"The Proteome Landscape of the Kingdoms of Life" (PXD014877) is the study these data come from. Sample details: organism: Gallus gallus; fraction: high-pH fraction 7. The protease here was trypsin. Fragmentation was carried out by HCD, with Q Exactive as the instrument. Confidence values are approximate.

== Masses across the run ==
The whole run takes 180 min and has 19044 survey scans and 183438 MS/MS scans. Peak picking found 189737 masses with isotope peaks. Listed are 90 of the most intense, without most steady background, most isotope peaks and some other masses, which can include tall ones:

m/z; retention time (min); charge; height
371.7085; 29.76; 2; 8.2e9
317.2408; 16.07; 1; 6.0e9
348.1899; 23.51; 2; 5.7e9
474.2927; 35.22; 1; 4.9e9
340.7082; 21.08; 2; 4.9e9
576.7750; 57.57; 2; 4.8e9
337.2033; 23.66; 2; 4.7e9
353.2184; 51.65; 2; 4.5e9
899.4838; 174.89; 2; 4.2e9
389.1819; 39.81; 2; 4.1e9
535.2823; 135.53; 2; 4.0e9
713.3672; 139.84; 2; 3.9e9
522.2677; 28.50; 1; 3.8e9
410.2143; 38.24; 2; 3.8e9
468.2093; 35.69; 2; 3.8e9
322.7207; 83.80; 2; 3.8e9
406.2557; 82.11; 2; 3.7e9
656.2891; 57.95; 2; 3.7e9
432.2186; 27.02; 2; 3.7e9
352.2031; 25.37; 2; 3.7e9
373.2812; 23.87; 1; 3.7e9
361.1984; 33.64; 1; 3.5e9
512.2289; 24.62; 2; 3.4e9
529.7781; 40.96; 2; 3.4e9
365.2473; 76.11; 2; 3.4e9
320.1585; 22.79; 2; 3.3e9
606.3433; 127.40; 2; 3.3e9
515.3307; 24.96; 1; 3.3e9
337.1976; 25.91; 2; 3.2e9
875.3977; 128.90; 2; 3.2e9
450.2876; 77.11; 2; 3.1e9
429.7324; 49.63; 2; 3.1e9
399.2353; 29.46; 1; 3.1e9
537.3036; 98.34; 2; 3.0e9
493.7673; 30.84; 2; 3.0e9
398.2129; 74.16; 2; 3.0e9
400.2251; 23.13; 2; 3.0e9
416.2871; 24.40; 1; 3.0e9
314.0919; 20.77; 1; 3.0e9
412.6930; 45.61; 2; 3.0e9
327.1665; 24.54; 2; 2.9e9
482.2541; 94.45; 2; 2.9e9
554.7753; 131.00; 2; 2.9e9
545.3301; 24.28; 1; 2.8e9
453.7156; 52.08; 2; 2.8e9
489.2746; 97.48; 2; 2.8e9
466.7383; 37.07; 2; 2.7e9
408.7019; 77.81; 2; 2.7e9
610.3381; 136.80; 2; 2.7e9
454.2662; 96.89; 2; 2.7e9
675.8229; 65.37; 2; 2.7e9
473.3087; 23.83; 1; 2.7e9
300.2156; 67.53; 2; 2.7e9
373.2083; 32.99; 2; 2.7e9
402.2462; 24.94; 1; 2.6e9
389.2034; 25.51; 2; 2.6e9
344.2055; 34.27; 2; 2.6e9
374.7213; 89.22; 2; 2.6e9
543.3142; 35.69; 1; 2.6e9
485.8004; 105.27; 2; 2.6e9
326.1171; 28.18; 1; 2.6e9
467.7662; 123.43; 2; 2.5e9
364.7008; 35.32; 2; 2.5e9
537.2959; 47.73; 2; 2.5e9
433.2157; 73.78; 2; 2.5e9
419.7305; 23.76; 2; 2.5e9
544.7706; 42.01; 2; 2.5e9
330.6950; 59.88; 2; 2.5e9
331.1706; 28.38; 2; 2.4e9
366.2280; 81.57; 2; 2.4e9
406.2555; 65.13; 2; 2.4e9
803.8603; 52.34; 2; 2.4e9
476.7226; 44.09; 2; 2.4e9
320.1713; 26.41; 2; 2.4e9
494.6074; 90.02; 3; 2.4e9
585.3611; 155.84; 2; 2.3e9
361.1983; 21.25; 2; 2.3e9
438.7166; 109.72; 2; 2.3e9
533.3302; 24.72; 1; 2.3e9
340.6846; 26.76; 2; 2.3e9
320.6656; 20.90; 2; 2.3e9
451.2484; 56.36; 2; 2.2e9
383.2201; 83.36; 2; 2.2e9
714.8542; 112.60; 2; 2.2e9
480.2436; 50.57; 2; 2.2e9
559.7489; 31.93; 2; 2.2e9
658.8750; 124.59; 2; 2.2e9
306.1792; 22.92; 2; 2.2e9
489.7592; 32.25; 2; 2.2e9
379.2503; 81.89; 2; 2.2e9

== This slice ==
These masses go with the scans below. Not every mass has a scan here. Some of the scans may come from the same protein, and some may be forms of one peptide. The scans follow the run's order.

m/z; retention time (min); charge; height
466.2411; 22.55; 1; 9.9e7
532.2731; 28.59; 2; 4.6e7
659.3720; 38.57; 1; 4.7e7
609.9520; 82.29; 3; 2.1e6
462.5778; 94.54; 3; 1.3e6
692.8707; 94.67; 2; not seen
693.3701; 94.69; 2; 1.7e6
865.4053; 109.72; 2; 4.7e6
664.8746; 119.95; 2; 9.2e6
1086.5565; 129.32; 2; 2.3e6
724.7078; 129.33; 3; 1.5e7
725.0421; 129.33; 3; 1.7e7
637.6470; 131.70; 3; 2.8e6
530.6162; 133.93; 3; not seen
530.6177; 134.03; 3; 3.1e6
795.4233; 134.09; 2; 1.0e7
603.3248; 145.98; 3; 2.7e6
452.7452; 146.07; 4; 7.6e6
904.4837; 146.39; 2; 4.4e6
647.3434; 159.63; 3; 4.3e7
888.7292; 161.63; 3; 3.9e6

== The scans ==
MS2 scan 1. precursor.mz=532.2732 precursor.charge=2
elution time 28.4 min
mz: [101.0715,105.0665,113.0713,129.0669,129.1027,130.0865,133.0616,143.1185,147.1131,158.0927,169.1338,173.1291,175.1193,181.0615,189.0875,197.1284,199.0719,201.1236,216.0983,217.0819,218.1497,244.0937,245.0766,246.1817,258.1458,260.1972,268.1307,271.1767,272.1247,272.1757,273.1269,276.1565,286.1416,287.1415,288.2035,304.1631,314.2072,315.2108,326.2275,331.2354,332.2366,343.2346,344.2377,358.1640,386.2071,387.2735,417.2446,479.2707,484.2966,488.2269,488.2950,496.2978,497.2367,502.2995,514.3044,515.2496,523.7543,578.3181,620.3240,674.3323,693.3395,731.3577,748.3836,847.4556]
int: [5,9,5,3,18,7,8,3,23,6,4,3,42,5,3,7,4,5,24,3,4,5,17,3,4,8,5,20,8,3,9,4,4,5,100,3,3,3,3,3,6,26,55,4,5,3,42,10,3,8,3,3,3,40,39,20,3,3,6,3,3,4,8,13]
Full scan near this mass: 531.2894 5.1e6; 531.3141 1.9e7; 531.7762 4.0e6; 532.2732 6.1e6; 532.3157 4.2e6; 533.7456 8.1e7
Leading candidate: SQVQDTASVK at M+1 (0.70)
From: Carrier domain-containing protein (LOC420486, A0A8V0XKA1), if the peptide is right
Fragment ions:
ion	m/z
imm. Q	101.0715
y1-H2O	129.1027
y1-NH3	130.0865
y1	147.1131
b2-NH3	199.0719
b2	216.0983
y2	246.1817
y6	620.3240
y7-NH3	731.3577
y7	748.3836
y8	847.4556

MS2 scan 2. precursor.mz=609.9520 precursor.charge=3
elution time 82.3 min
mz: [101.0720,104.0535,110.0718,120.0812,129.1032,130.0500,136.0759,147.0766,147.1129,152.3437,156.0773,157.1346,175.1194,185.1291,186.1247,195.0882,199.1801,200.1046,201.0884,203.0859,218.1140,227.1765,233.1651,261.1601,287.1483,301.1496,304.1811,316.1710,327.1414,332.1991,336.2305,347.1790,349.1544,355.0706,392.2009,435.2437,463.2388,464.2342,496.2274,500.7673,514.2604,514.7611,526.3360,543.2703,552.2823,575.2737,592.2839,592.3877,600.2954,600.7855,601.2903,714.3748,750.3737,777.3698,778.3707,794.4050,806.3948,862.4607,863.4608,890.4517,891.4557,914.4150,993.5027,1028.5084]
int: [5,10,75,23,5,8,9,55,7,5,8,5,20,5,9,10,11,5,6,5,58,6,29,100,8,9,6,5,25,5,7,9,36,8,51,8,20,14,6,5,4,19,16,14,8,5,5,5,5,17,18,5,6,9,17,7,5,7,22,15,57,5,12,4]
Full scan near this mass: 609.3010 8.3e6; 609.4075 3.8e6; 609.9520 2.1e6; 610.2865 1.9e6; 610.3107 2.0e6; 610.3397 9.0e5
Leading candidate: NVDHVNC(+57.02)GFALHGMTR (0.90)
From: Carrier domain-containing protein (LOC420486, A0A8V0XKA1)
Fragment ions:
ion	m/z
imm. M	104.0535
imm. H	110.0718
imm. F	120.0812
y1	175.1194
a2	186.1247
y5(2+)	301.1496
y4	464.2342
y10(2+)	575.2737
y5	601.2903
y6	714.3748

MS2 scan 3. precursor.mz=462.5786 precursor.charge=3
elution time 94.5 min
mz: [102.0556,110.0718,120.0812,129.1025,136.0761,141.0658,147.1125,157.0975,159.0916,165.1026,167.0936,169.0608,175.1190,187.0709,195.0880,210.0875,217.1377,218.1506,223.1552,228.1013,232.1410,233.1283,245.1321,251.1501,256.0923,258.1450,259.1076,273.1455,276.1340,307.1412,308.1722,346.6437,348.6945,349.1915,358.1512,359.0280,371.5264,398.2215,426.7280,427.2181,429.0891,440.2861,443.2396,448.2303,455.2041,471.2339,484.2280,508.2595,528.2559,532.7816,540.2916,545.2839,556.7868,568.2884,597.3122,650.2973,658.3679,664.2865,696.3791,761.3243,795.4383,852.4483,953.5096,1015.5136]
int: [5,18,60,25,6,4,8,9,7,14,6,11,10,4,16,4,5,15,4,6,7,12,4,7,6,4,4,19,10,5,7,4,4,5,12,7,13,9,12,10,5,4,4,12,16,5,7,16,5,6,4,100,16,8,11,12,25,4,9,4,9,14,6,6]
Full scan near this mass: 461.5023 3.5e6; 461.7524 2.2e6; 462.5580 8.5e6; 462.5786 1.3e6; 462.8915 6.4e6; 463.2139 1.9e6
Leading candidate: GVFQ(+0.98)SAVVLHDGR (0.75); else GVFQSAVVLHDGR at M+1 (0.15)
The 1 Da shift has two readings: isotope or deamidation.
From: Carrier domain-containing protein (LOC420486, A0A8V0XKA1)
Fragment ions (first sequence):
ion	m/z
imm. H	110.0718
imm. F	120.0812
a2	129.1025
b2	157.0975
y1	175.1190
y2	232.1410
internal SAV	258.1450
y6(2+)	348.6945
y7(2+)	398.2215
y4	484.2280
y10-H2O(2+)	532.7816
y5	597.3122
y6	696.3791
y7	795.4383
y9	953.5096

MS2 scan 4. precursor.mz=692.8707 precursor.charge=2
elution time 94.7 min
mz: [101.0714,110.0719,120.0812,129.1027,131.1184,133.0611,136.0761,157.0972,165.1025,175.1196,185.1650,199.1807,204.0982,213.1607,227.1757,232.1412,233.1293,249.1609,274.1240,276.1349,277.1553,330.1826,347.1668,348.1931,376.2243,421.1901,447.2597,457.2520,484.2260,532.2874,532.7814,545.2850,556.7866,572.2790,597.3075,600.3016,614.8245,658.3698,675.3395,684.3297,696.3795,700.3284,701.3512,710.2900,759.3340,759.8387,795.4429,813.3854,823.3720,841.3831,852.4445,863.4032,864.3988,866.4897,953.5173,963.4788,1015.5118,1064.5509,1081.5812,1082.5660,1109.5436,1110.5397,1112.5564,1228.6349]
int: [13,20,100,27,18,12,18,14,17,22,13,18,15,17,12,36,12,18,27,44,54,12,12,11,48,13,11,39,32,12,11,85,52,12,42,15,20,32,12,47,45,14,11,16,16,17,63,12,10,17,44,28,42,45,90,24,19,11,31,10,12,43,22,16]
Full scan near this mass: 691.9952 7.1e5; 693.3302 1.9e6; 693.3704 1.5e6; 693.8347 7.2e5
Leading candidate: GVFQSAVVLHDGR (0.99)
From: Carrier domain-containing protein (LOC420486, A0A8V0XKA1)
Fragment ions:
ion	m/z
imm. Q	101.0714
imm. H	110.0719
imm. F	120.0812
a2	129.1027
b2	157.0972
y1	175.1196
y2	232.1412
y3	347.1668
y4	484.2260
y10-H2O(2+)	532.2874
y10-NH3(2+)	532.7814
b6-H2O	572.2790
y5	597.3075
y11(2+)	614.8245
y6	696.3795
y7	795.4429
y8	866.4897
y9	953.5173
y10-NH3	1064.5509
y10	1081.5812
y11	1228.6349

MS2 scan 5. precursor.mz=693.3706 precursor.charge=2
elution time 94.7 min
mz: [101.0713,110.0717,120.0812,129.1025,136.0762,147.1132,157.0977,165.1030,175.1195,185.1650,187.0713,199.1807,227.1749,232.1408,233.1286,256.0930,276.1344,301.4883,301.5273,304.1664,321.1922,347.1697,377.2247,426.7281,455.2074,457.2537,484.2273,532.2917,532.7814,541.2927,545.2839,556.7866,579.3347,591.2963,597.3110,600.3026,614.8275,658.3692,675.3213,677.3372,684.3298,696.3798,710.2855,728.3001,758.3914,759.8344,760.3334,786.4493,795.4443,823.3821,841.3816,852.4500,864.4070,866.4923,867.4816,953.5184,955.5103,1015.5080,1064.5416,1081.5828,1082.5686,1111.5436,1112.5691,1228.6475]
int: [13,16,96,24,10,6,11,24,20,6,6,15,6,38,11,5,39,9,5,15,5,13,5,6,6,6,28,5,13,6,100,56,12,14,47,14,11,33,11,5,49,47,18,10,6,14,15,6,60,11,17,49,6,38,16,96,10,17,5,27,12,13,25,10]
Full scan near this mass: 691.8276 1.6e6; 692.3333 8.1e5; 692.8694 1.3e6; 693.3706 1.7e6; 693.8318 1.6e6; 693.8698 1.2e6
Leading candidate: GVFQSAVVLHDGR at M+1 (0.99)
From: Carrier domain-containing protein (LOC420486, A0A8V0XKA1)
Fragment ions:
ion	m/z
imm. Q	101.0713
imm. H	110.0717
imm. F	120.0812
a2	129.1025
b2	157.0977
y1	175.1195
y2	232.1408
internal FQ	276.1344
b3	304.1664
y3	347.1697
y4	484.2273
y10-H2O(2+)	532.2917
y10-NH3(2+)	532.7814
y10(2+)	541.2927
y5	597.3110
y11(2+)	614.8275
y6	696.3798
y7	795.4443
y8	866.4923
y9	953.5184
y10-NH3	1064.5416
y10	1081.5828
y11	1228.6475

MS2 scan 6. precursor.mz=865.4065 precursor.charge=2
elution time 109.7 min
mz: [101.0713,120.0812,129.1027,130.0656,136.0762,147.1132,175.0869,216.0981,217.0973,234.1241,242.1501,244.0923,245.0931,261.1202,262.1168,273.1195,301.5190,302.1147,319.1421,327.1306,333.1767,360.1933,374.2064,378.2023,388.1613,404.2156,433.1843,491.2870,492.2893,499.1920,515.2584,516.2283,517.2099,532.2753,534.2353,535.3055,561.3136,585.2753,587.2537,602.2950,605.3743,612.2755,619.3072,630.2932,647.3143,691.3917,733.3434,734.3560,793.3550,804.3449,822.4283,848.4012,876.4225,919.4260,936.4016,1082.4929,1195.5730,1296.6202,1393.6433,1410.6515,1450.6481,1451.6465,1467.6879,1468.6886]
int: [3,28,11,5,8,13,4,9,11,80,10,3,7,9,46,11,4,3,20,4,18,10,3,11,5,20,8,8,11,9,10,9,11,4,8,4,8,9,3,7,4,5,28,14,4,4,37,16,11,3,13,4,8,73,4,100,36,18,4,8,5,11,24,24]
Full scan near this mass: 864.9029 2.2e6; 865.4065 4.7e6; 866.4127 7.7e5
Leading candidate: NFGNTLYWNSQAADK at M+1 (0.99)
From: Carrier domain-containing protein (LOC420486, A0A8V0XKA1)
Fragment ions:
ion	m/z
imm. Q	101.0713
imm. F	120.0812
y1-H2O	129.1027
imm. Y	136.0762
y1	147.1132
internal NT	216.0981
a2	234.1241
b2-NH3	245.0931
b2	262.1168
internal GNT	273.1195
b3-NH3	302.1147
b3	319.1421
y3	333.1767
internal TLY-H2O	360.1933
internal TLY	378.2023
internal WNS	388.1613
y4	404.2156
b4	433.1843
b5-H2O	516.2283
b5-NH3	517.2099
y5	532.2753
b5	534.2353
y6	619.3072
b6-NH3	630.2932
b6	647.3143
y7	733.3434
y13(2+)	734.3560
b7-NH3	793.3550
y8	919.4260
y9	1082.4929
y10	1195.5730
y11	1296.6202
y12-NH3	1393.6433
y12	1410.6515
b13-NH3	1450.6481
b13-NH3 13C	1451.6465
b13	1467.6879
b13 13C	1468.6886

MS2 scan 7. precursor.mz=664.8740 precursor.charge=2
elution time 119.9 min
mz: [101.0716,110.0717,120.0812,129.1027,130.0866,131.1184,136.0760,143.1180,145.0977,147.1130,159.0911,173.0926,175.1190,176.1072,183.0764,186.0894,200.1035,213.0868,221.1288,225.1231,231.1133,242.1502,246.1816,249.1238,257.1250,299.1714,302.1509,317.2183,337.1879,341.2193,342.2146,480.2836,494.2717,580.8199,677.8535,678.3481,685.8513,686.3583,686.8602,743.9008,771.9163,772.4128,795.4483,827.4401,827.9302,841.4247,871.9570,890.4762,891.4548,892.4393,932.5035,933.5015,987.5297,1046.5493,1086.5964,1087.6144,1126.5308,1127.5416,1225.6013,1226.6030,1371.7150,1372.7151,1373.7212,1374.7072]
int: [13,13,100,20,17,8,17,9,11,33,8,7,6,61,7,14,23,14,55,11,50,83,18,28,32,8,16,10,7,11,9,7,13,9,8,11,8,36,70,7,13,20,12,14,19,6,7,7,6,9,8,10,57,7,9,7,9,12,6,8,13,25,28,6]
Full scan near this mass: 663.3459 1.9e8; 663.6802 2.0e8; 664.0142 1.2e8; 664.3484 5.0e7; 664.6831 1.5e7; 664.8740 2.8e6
Leading candidate: IQVPGTVC(+57.02)LNVK at M+1 (0.85)
From: Carrier domain-containing protein (LOC420486, A0A8V0XKA1)
Fragment ions:
ion	m/z
imm. Q	101.0716
y1-H2O	129.1027
y1-NH3	130.0866
y1	147.1130
b2-NH3	225.1231
b2	242.1502
y2	246.1816
b3	341.2193
y3-H2O	342.2146
y9(2+)	494.2717
y8	890.4762
y9	987.5297
y10	1086.5964

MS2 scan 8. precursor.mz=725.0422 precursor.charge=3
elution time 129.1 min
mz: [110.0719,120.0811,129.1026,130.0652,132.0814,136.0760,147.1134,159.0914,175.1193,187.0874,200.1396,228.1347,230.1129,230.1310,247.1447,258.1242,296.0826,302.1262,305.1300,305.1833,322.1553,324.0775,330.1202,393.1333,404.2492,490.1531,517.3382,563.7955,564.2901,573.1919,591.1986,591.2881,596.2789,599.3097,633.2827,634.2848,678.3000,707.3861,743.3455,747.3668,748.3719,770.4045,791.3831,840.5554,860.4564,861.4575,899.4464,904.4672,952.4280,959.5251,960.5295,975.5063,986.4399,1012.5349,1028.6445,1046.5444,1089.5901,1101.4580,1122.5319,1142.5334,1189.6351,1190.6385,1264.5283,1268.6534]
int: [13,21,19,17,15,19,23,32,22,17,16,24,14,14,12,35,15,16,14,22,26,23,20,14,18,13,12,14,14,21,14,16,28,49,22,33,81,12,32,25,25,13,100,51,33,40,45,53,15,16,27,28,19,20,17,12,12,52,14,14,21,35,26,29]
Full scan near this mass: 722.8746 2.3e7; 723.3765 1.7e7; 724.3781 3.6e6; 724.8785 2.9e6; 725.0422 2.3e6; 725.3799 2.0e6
Leading candidate: LREEIEELNAAIISC(+57.02)QQR at M+1 (0.99)
From: MLX interacting protein (MLXIP, A0A8V0ZXJ9)
Fragment ions:
ion	m/z
y1	175.1193
b9(2+)	563.7955
b10(2+)	599.3097
y5	678.3000
b6	770.4045
y6	791.3831
b7	899.4464
y7	904.4672
y8	975.5063
b8	1012.5349
y9	1046.5444
b11	1268.6534

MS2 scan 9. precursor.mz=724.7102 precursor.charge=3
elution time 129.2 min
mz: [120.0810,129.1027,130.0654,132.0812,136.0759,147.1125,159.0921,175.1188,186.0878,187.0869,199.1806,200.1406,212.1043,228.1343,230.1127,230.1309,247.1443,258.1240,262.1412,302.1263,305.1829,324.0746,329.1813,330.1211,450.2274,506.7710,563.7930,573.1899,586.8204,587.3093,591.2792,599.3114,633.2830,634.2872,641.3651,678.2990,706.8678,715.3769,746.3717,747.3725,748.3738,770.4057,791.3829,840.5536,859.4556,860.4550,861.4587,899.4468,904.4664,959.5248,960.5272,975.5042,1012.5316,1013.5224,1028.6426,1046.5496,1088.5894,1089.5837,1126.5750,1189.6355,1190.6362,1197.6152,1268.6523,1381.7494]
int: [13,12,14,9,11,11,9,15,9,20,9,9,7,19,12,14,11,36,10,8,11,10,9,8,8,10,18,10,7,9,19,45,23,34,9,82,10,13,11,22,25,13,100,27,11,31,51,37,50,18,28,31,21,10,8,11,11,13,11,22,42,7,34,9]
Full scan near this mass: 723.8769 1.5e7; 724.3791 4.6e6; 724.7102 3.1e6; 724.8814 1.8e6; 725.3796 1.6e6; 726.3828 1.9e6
Leading candidate: LREEIEELNAAIISC(+57.02)QQR (0.99)
From: MLX interacting protein (MLXIP, A0A8V0ZXJ9)
Fragment ions:
ion	m/z
y1	175.1188
internal NA	186.0878
internal LN-CO	200.1406
internal LN	228.1343
b7(2+)	450.2274
b8(2+)	506.7710
b9(2+)	563.7930
b10(2+)	599.3114
b5	641.3651
y5	678.2990
b6	770.4057
y6	791.3829
b7	899.4468
y7	904.4664
y8	975.5042
b8	1012.5316
y9	1046.5496
b9	1126.5750
b10	1197.6152
b11	1268.6523
b12	1381.7494

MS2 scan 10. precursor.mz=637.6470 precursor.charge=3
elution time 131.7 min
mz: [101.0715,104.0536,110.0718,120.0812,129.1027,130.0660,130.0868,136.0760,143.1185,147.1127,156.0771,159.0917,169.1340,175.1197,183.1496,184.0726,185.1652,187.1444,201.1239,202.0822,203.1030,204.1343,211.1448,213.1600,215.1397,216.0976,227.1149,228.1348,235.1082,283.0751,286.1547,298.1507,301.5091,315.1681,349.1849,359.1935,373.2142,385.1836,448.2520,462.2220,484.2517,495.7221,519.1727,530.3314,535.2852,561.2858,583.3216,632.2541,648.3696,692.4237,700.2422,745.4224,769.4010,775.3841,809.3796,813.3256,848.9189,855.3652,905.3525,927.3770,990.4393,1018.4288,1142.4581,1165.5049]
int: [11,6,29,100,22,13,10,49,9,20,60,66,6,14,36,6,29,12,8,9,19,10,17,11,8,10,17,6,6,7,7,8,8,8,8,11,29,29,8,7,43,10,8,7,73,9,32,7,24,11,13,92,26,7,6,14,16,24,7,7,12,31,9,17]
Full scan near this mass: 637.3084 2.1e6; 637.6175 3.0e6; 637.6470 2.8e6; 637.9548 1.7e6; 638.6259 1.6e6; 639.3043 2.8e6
Leading candidate: IC(+57.02)IHSEDYFPISVSSR at M+1 (0.90)
From: Carrier domain-containing protein (LOC420486, A0A8V0XKA1)
Fragment ions:
ion	m/z
imm. H	110.0718
imm. F	120.0812
imm. Y	136.0760
y1	175.1197
y3	349.1849
y7(2+)	373.2142
y4	448.2520
y5	535.2852
y6	648.3696
y7	745.4224
b7	855.3652
a8	990.4393
b8	1018.4288
b9	1165.5049

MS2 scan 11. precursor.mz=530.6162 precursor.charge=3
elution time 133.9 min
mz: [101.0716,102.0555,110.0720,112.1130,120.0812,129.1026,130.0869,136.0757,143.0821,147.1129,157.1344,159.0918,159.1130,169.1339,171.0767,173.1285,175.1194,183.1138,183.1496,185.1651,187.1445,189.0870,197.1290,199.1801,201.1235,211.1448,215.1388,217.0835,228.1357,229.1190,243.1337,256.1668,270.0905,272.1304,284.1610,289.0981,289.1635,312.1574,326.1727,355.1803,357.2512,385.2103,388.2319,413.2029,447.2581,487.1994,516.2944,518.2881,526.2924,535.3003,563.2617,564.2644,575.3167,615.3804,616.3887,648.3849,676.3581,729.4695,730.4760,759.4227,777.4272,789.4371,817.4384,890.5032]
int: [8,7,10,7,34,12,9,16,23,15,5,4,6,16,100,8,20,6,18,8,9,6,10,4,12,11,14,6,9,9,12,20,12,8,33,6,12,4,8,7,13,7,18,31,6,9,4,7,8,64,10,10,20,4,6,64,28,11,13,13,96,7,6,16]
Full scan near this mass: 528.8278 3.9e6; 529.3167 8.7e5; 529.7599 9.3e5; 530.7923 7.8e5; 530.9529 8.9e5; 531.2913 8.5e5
Leading candidate: GDVEVISTLTGAAASAK (0.90)
From: Carrier domain-containing protein (LOC420486, A0A8V0XKA1)
Fragment ions:
ion	m/z
imm. E	102.0555
y1-H2O	129.1026
y1-NH3	130.0869
y1	147.1129
y2-NH3	201.1235
y5	447.2581
y6	518.2881
y7	575.3167
y8	676.3581
y9	789.4371
y10	890.5032

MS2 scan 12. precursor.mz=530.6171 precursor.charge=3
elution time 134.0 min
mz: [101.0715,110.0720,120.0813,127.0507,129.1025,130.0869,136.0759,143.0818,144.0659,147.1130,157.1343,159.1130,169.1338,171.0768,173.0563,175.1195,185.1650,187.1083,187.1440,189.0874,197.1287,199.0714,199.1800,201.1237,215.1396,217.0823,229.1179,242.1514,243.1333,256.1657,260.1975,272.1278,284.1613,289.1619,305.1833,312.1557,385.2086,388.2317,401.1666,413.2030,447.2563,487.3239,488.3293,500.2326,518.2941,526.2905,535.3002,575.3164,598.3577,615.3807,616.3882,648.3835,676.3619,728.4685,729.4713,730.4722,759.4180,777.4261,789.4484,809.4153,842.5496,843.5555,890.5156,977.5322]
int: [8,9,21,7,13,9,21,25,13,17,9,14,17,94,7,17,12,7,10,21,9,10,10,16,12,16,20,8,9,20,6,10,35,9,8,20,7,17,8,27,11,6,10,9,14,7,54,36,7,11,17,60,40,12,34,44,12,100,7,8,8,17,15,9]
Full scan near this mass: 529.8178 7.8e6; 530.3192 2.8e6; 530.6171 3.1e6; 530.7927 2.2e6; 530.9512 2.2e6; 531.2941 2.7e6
Same precursor as scan 11 and at about the same time. Shared peaks include scan 11's y1, y5, y6, y7, y8 and y9.
Leading candidate: GDVEVISTLTGAAASAK (0.99)
From: Carrier domain-containing protein (LOC420486, A0A8V0XKA1)
Fragment ions:
ion	m/z
y1-H2O	129.1025
y1-NH3	130.0869
y1	147.1130
b2	173.0563
y2-NH3	201.1237
b3	272.1278
y3	305.1833
b4	401.1666
y5	447.2563
b5	500.2326
y6	518.2941
y7	575.3164
y8	676.3619
y9	789.4484
y11	977.5322

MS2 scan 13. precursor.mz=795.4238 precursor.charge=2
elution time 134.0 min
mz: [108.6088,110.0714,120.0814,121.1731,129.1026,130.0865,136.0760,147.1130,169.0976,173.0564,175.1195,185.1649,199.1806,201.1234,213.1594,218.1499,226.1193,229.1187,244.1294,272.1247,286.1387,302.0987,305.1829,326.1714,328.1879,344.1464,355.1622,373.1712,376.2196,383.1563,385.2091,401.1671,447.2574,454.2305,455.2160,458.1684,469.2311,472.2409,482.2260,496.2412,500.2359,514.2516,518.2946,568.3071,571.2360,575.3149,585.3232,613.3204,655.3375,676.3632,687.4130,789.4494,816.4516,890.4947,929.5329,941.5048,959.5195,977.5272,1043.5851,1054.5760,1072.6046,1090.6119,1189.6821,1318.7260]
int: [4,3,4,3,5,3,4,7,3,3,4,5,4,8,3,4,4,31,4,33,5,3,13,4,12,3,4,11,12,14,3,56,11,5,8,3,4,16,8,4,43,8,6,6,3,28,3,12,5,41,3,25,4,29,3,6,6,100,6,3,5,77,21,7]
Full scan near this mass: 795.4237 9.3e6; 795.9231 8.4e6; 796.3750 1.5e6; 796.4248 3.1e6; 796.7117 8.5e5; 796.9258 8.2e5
Same neutral mass as scan 12, in a different charge state and at about the same time. Shared peaks include scan 12's y1, y3, y5, y6, y7, y8, y9 and y11.
Leading candidate: GDVEVISTLTGAAASAK (0.99)
From: Carrier domain-containing protein (LOC420486, A0A8V0XKA1)
Fragment ions:
ion	m/z
y1-H2O	129.1026
y1-NH3	130.0865
y1	147.1130
b2	173.0564
internal VI-CO	185.1649
y2-NH3	201.1234
internal VI	213.1594
y2	218.1499
internal VE	229.1187
a3	244.1294
b3	272.1247
y3	305.1829
internal VEV	328.1879
internal DVE	344.1464
a4	373.1712
y4	376.2196
b4-H2O	383.1563
b4	401.1671
y5	447.2574
a5	472.2409
b5-H2O	482.2260
b5	500.2359
y6	518.2946
y7	575.3149
a6	585.3232
b6	613.3204
y8	676.3632
y9	789.4494
y10	890.4947
y11-H2O	959.5195
y11	977.5272
y12-H2O	1072.6046
y12	1090.6119
y13	1189.6821
y14	1318.7260

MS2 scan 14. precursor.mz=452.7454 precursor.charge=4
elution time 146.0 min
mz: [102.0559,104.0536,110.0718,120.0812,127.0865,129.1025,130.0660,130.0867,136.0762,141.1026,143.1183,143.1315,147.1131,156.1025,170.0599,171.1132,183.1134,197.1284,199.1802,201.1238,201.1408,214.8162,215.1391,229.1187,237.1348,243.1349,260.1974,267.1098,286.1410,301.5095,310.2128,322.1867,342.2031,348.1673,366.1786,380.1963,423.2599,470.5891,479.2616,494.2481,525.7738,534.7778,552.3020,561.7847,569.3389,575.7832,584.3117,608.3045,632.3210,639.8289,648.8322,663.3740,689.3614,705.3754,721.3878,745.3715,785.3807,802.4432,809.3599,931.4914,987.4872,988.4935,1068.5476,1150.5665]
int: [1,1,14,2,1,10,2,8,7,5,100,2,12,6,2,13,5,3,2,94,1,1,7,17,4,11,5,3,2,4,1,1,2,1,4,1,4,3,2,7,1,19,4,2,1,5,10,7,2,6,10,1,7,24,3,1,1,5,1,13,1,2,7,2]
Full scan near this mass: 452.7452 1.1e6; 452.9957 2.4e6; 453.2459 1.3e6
Leading candidate: GIDILEVHEIHEYLK (0.99)
From: Carrier domain-containing protein (LOC420486, A0A8V0XKA1)
Fragment ions:
ion	m/z
imm. E	102.0559
imm. H	110.0718
y1-H2O	129.1025
y1-NH3	130.0867
imm. Y	136.0762
a2	143.1183
y1	147.1131
b2	171.1132
internal ID-CO	201.1238
internal LE-CO	215.1391
internal ID	229.1187
internal VH	237.1348
internal LE	243.1349
y2	260.1974
internal HE	267.1098
b3	286.1410
internal IDI	342.2031
internal EVH-H2O	348.1673
internal EVH	366.1786
internal HEI	380.1963
y3	423.2599
y11(3+)	470.5891
internal LEVH	479.2616
y8-H2O(2+)	525.7738
y8(2+)	534.7778
y4	552.3020
y9(2+)	584.3117
y10-H2O(2+)	639.8289
y10(2+)	648.8322
y5	689.3614
y11(2+)	705.3754
y6	802.4432
y7	931.4914
y8	1068.5476

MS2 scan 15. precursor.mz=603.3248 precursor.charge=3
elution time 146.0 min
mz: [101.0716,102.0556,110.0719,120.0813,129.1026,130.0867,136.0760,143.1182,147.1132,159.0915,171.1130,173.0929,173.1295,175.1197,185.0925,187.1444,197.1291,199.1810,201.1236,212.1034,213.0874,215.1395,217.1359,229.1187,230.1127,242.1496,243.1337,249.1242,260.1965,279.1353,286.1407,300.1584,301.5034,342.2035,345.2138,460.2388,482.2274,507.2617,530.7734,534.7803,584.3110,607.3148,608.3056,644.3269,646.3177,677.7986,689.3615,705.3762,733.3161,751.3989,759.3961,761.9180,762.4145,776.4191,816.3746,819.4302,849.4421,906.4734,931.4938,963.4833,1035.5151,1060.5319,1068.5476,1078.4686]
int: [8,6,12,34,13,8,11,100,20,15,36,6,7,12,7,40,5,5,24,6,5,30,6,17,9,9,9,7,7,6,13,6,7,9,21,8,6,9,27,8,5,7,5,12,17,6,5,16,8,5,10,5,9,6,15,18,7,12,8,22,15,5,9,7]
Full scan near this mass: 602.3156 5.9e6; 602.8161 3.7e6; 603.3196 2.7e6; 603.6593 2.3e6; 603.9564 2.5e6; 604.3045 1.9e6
The same neutral mass as scan 14, in a different charge state and at about the same time. Shared peaks include scan 14's y1, y2, y5, y7, y8, y8(2+), y9(2+) and y11(2+).
Leading candidate: GIDILEVHEIHEYLK (0.99)
From: Carrier domain-containing protein (LOC420486, A0A8V0XKA1)
Fragment ions:
ion	m/z
imm. E	102.0556
imm. H	110.0719
y1-H2O	129.1026
y1-NH3	130.0867
imm. Y	136.0760
a2	143.1182
y1	147.1132
b2	171.1130
y2	260.1965
b3	286.1407
internal IDI	342.2035
y8(2+)	534.7803
y9(2+)	584.3110
y5	689.3615
y11(2+)	705.3762
y12(2+)	761.9180
y12(2+) 13C	762.4145
y13(2+)	819.4302
y7	931.4938
y8	1068.5476

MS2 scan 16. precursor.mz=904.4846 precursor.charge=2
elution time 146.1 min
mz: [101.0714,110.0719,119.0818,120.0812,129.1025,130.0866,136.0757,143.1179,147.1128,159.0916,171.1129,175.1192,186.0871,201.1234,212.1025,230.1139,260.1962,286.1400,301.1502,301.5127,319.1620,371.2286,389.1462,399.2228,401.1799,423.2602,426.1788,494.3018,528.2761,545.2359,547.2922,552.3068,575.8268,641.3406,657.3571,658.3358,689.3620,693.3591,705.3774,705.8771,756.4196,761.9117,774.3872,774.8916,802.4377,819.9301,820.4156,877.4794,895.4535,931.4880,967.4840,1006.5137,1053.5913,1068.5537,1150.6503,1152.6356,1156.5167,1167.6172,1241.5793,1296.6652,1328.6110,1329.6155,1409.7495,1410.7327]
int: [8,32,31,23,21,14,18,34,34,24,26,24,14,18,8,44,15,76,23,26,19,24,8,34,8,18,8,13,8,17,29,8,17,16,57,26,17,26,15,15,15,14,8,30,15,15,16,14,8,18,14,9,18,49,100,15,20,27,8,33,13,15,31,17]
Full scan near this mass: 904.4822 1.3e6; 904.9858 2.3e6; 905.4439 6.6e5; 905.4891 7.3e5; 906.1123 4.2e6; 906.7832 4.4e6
The same neutral mass as scan 15, in a different charge state and at about the same time. Recurring here: scan 15's b3, y1, y2, y5, y7, y8, y11(2+) and y12(2+).
Leading candidate: GIDILEVHEIHEYLK (0.99)
From: Carrier domain-containing protein (LOC420486, A0A8V0XKA1)
Fragment ions:
ion	m/z
imm. H	110.0719
y1-H2O	129.1025
y1-NH3	130.0866
imm. Y	136.0757
a2	143.1179
y1	147.1128
b2	171.1129
y2	260.1962
b3	286.1400
a4	371.2286
b4	399.2228
y3	423.2602
b5-H2O	494.3018
y4	552.3068
b6	641.3406
y5	689.3620
b12(2+)	693.3591
y11(2+)	705.3774
y11(2+) 13C	705.8771
y12(2+)	761.9117
b13(2+)	774.8916
y6	802.4377
b8	877.4794
y7	931.4880
b9	1006.5137
y8	1068.5537
y9	1167.6172
y10	1296.6652
y11	1409.7495

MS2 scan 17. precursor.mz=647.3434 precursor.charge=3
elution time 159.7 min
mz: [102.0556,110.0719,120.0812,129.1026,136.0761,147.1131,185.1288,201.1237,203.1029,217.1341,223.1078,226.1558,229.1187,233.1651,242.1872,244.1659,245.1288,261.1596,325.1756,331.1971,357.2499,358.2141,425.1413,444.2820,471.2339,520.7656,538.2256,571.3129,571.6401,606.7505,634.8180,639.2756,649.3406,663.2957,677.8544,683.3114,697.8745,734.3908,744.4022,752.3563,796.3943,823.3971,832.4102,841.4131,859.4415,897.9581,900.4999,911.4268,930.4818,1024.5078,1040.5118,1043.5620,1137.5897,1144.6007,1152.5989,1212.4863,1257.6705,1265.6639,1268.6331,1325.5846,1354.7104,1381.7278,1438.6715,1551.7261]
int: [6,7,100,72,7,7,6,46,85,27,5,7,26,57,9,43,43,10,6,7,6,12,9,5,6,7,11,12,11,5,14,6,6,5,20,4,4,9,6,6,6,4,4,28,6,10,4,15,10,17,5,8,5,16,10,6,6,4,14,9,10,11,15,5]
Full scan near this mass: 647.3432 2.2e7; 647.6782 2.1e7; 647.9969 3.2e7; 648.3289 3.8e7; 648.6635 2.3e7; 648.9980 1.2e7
Leading candidate: NM(+15.99)KC(+57.02)LTFLLMLPESVK (0.25)
From: BTB/POZ domain-containing protein 3 (btbd3b, A0A8M1RMF5, Danio rerio), if the peptide is right
Fragment ions:
ion	m/z
imm. E	102.0556
imm. F	120.0812
y1-H2O	129.1026
y1	147.1131
b10(2+)	634.8180
b5	663.2957
b7	911.4268
b8	1024.5078
b9	1137.5897
b10	1268.6331
b11	1381.7278

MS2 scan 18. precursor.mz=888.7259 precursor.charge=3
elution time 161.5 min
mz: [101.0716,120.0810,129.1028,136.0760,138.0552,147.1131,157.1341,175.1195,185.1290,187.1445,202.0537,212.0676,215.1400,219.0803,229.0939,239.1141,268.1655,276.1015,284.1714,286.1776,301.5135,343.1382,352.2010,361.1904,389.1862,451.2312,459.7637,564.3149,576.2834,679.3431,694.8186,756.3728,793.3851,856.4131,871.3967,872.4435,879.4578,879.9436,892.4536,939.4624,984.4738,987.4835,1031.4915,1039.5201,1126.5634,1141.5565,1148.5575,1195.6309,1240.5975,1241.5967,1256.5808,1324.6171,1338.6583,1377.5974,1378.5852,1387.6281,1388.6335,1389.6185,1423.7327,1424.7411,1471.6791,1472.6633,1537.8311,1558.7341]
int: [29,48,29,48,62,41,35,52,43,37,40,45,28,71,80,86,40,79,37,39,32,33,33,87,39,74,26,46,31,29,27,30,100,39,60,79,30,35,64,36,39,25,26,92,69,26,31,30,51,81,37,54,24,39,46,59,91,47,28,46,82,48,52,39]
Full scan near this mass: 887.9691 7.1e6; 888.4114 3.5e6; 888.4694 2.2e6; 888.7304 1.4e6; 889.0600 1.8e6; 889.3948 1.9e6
Leading candidate: NNNMEFGC(+57.02)LLSQDTTSYLYEHK (0.90)
From: Carrier domain-containing protein (LOC420486, A0A8V0XKA1)
Fragment ions:
ion	m/z
imm. Q	101.0716
imm. F	120.0810
y1-H2O	129.1028
imm. Y	136.0760
y1	147.1131
b2-NH3	212.0676
b2	229.0939
y2	284.1714
b3	343.1382
y4	576.2834
y7	939.4624
y17(2+)	1031.4915
y9	1141.5565
y10	1256.5808
y12	1471.6791

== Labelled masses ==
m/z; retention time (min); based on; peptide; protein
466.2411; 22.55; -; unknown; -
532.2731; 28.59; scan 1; SQVQDTASVK at M+1 (uncertain); Carrier domain-containing protein (A0A8V0XKA1), if the peptide is right
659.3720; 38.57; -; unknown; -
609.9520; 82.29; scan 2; NVDHVNC(+57.02)GFALHGMTR; Carrier domain-containing protein (A0A8V0XKA1)
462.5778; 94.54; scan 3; GVFQ(+0.98)SAVVLHDGR (uncertain); Carrier domain-containing protein (A0A8V0XKA1)
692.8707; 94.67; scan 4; GVFQSAVVLHDGR; Carrier domain-containing protein (A0A8V0XKA1)
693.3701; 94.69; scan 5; GVFQSAVVLHDGR at M+1; Carrier domain-containing protein (A0A8V0XKA1)
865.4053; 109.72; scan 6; NFGNTLYWNSQAADK at M+1; Carrier domain-containing protein (A0A8V0XKA1)
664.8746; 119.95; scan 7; IQVPGTVC(+57.02)LNVK at M+1; Carrier domain-containing protein (A0A8V0XKA1)
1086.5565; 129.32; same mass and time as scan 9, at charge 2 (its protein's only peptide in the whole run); LREEIEELNAAIISC(+57.02)QQR; MLXIP (rests on one peptide)
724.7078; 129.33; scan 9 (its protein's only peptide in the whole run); LREEIEELNAAIISC(+57.02)QQR; MLXIP (rests on one peptide)
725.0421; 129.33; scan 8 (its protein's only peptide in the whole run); LREEIEELNAAIISC(+57.02)QQR at M+1; MLXIP (rests on one peptide)
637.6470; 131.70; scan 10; IC(+57.02)IHSEDYFPISVSSR at M+1; Carrier domain-containing protein (A0A8V0XKA1)
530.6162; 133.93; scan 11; GDVEVISTLTGAAASAK; Carrier domain-containing protein (A0A8V0XKA1)
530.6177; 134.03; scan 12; GDVEVISTLTGAAASAK; Carrier domain-containing protein (A0A8V0XKA1)
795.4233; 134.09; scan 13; GDVEVISTLTGAAASAK; Carrier domain-containing protein (A0A8V0XKA1)
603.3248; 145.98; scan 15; GIDILEVHEIHEYLK; Carrier domain-containing protein (A0A8V0XKA1)
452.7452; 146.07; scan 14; GIDILEVHEIHEYLK; Carrier domain-containing protein (A0A8V0XKA1)
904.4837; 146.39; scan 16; GIDILEVHEIHEYLK; Carrier domain-containing protein (A0A8V0XKA1)
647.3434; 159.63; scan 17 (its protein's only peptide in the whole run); NM(+15.99)KC(+57.02)LTFLLMLPESVK (only a guess); btbd3b, if the peptide is right (rests on one peptide)
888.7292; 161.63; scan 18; NNNMEFGC(+57.02)LLSQDTTSYLYEHK; Carrier domain-containing protein (A0A8V0XKA1)

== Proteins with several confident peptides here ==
- Scans 2, 3, 4, 5, 6, 7, 10, 11, 12, 13, 14, 15, 16 and 18: 8 peptides of Carrier domain-containing protein (LOC420486, A0A8V0XKA1). These scans cover residues 749-765, 902-923, 1305-1320, 1434-1464, 1504-1515, 1821-1833 and 1934-1948 of its 2106 residues. Scan 1 may belong here too.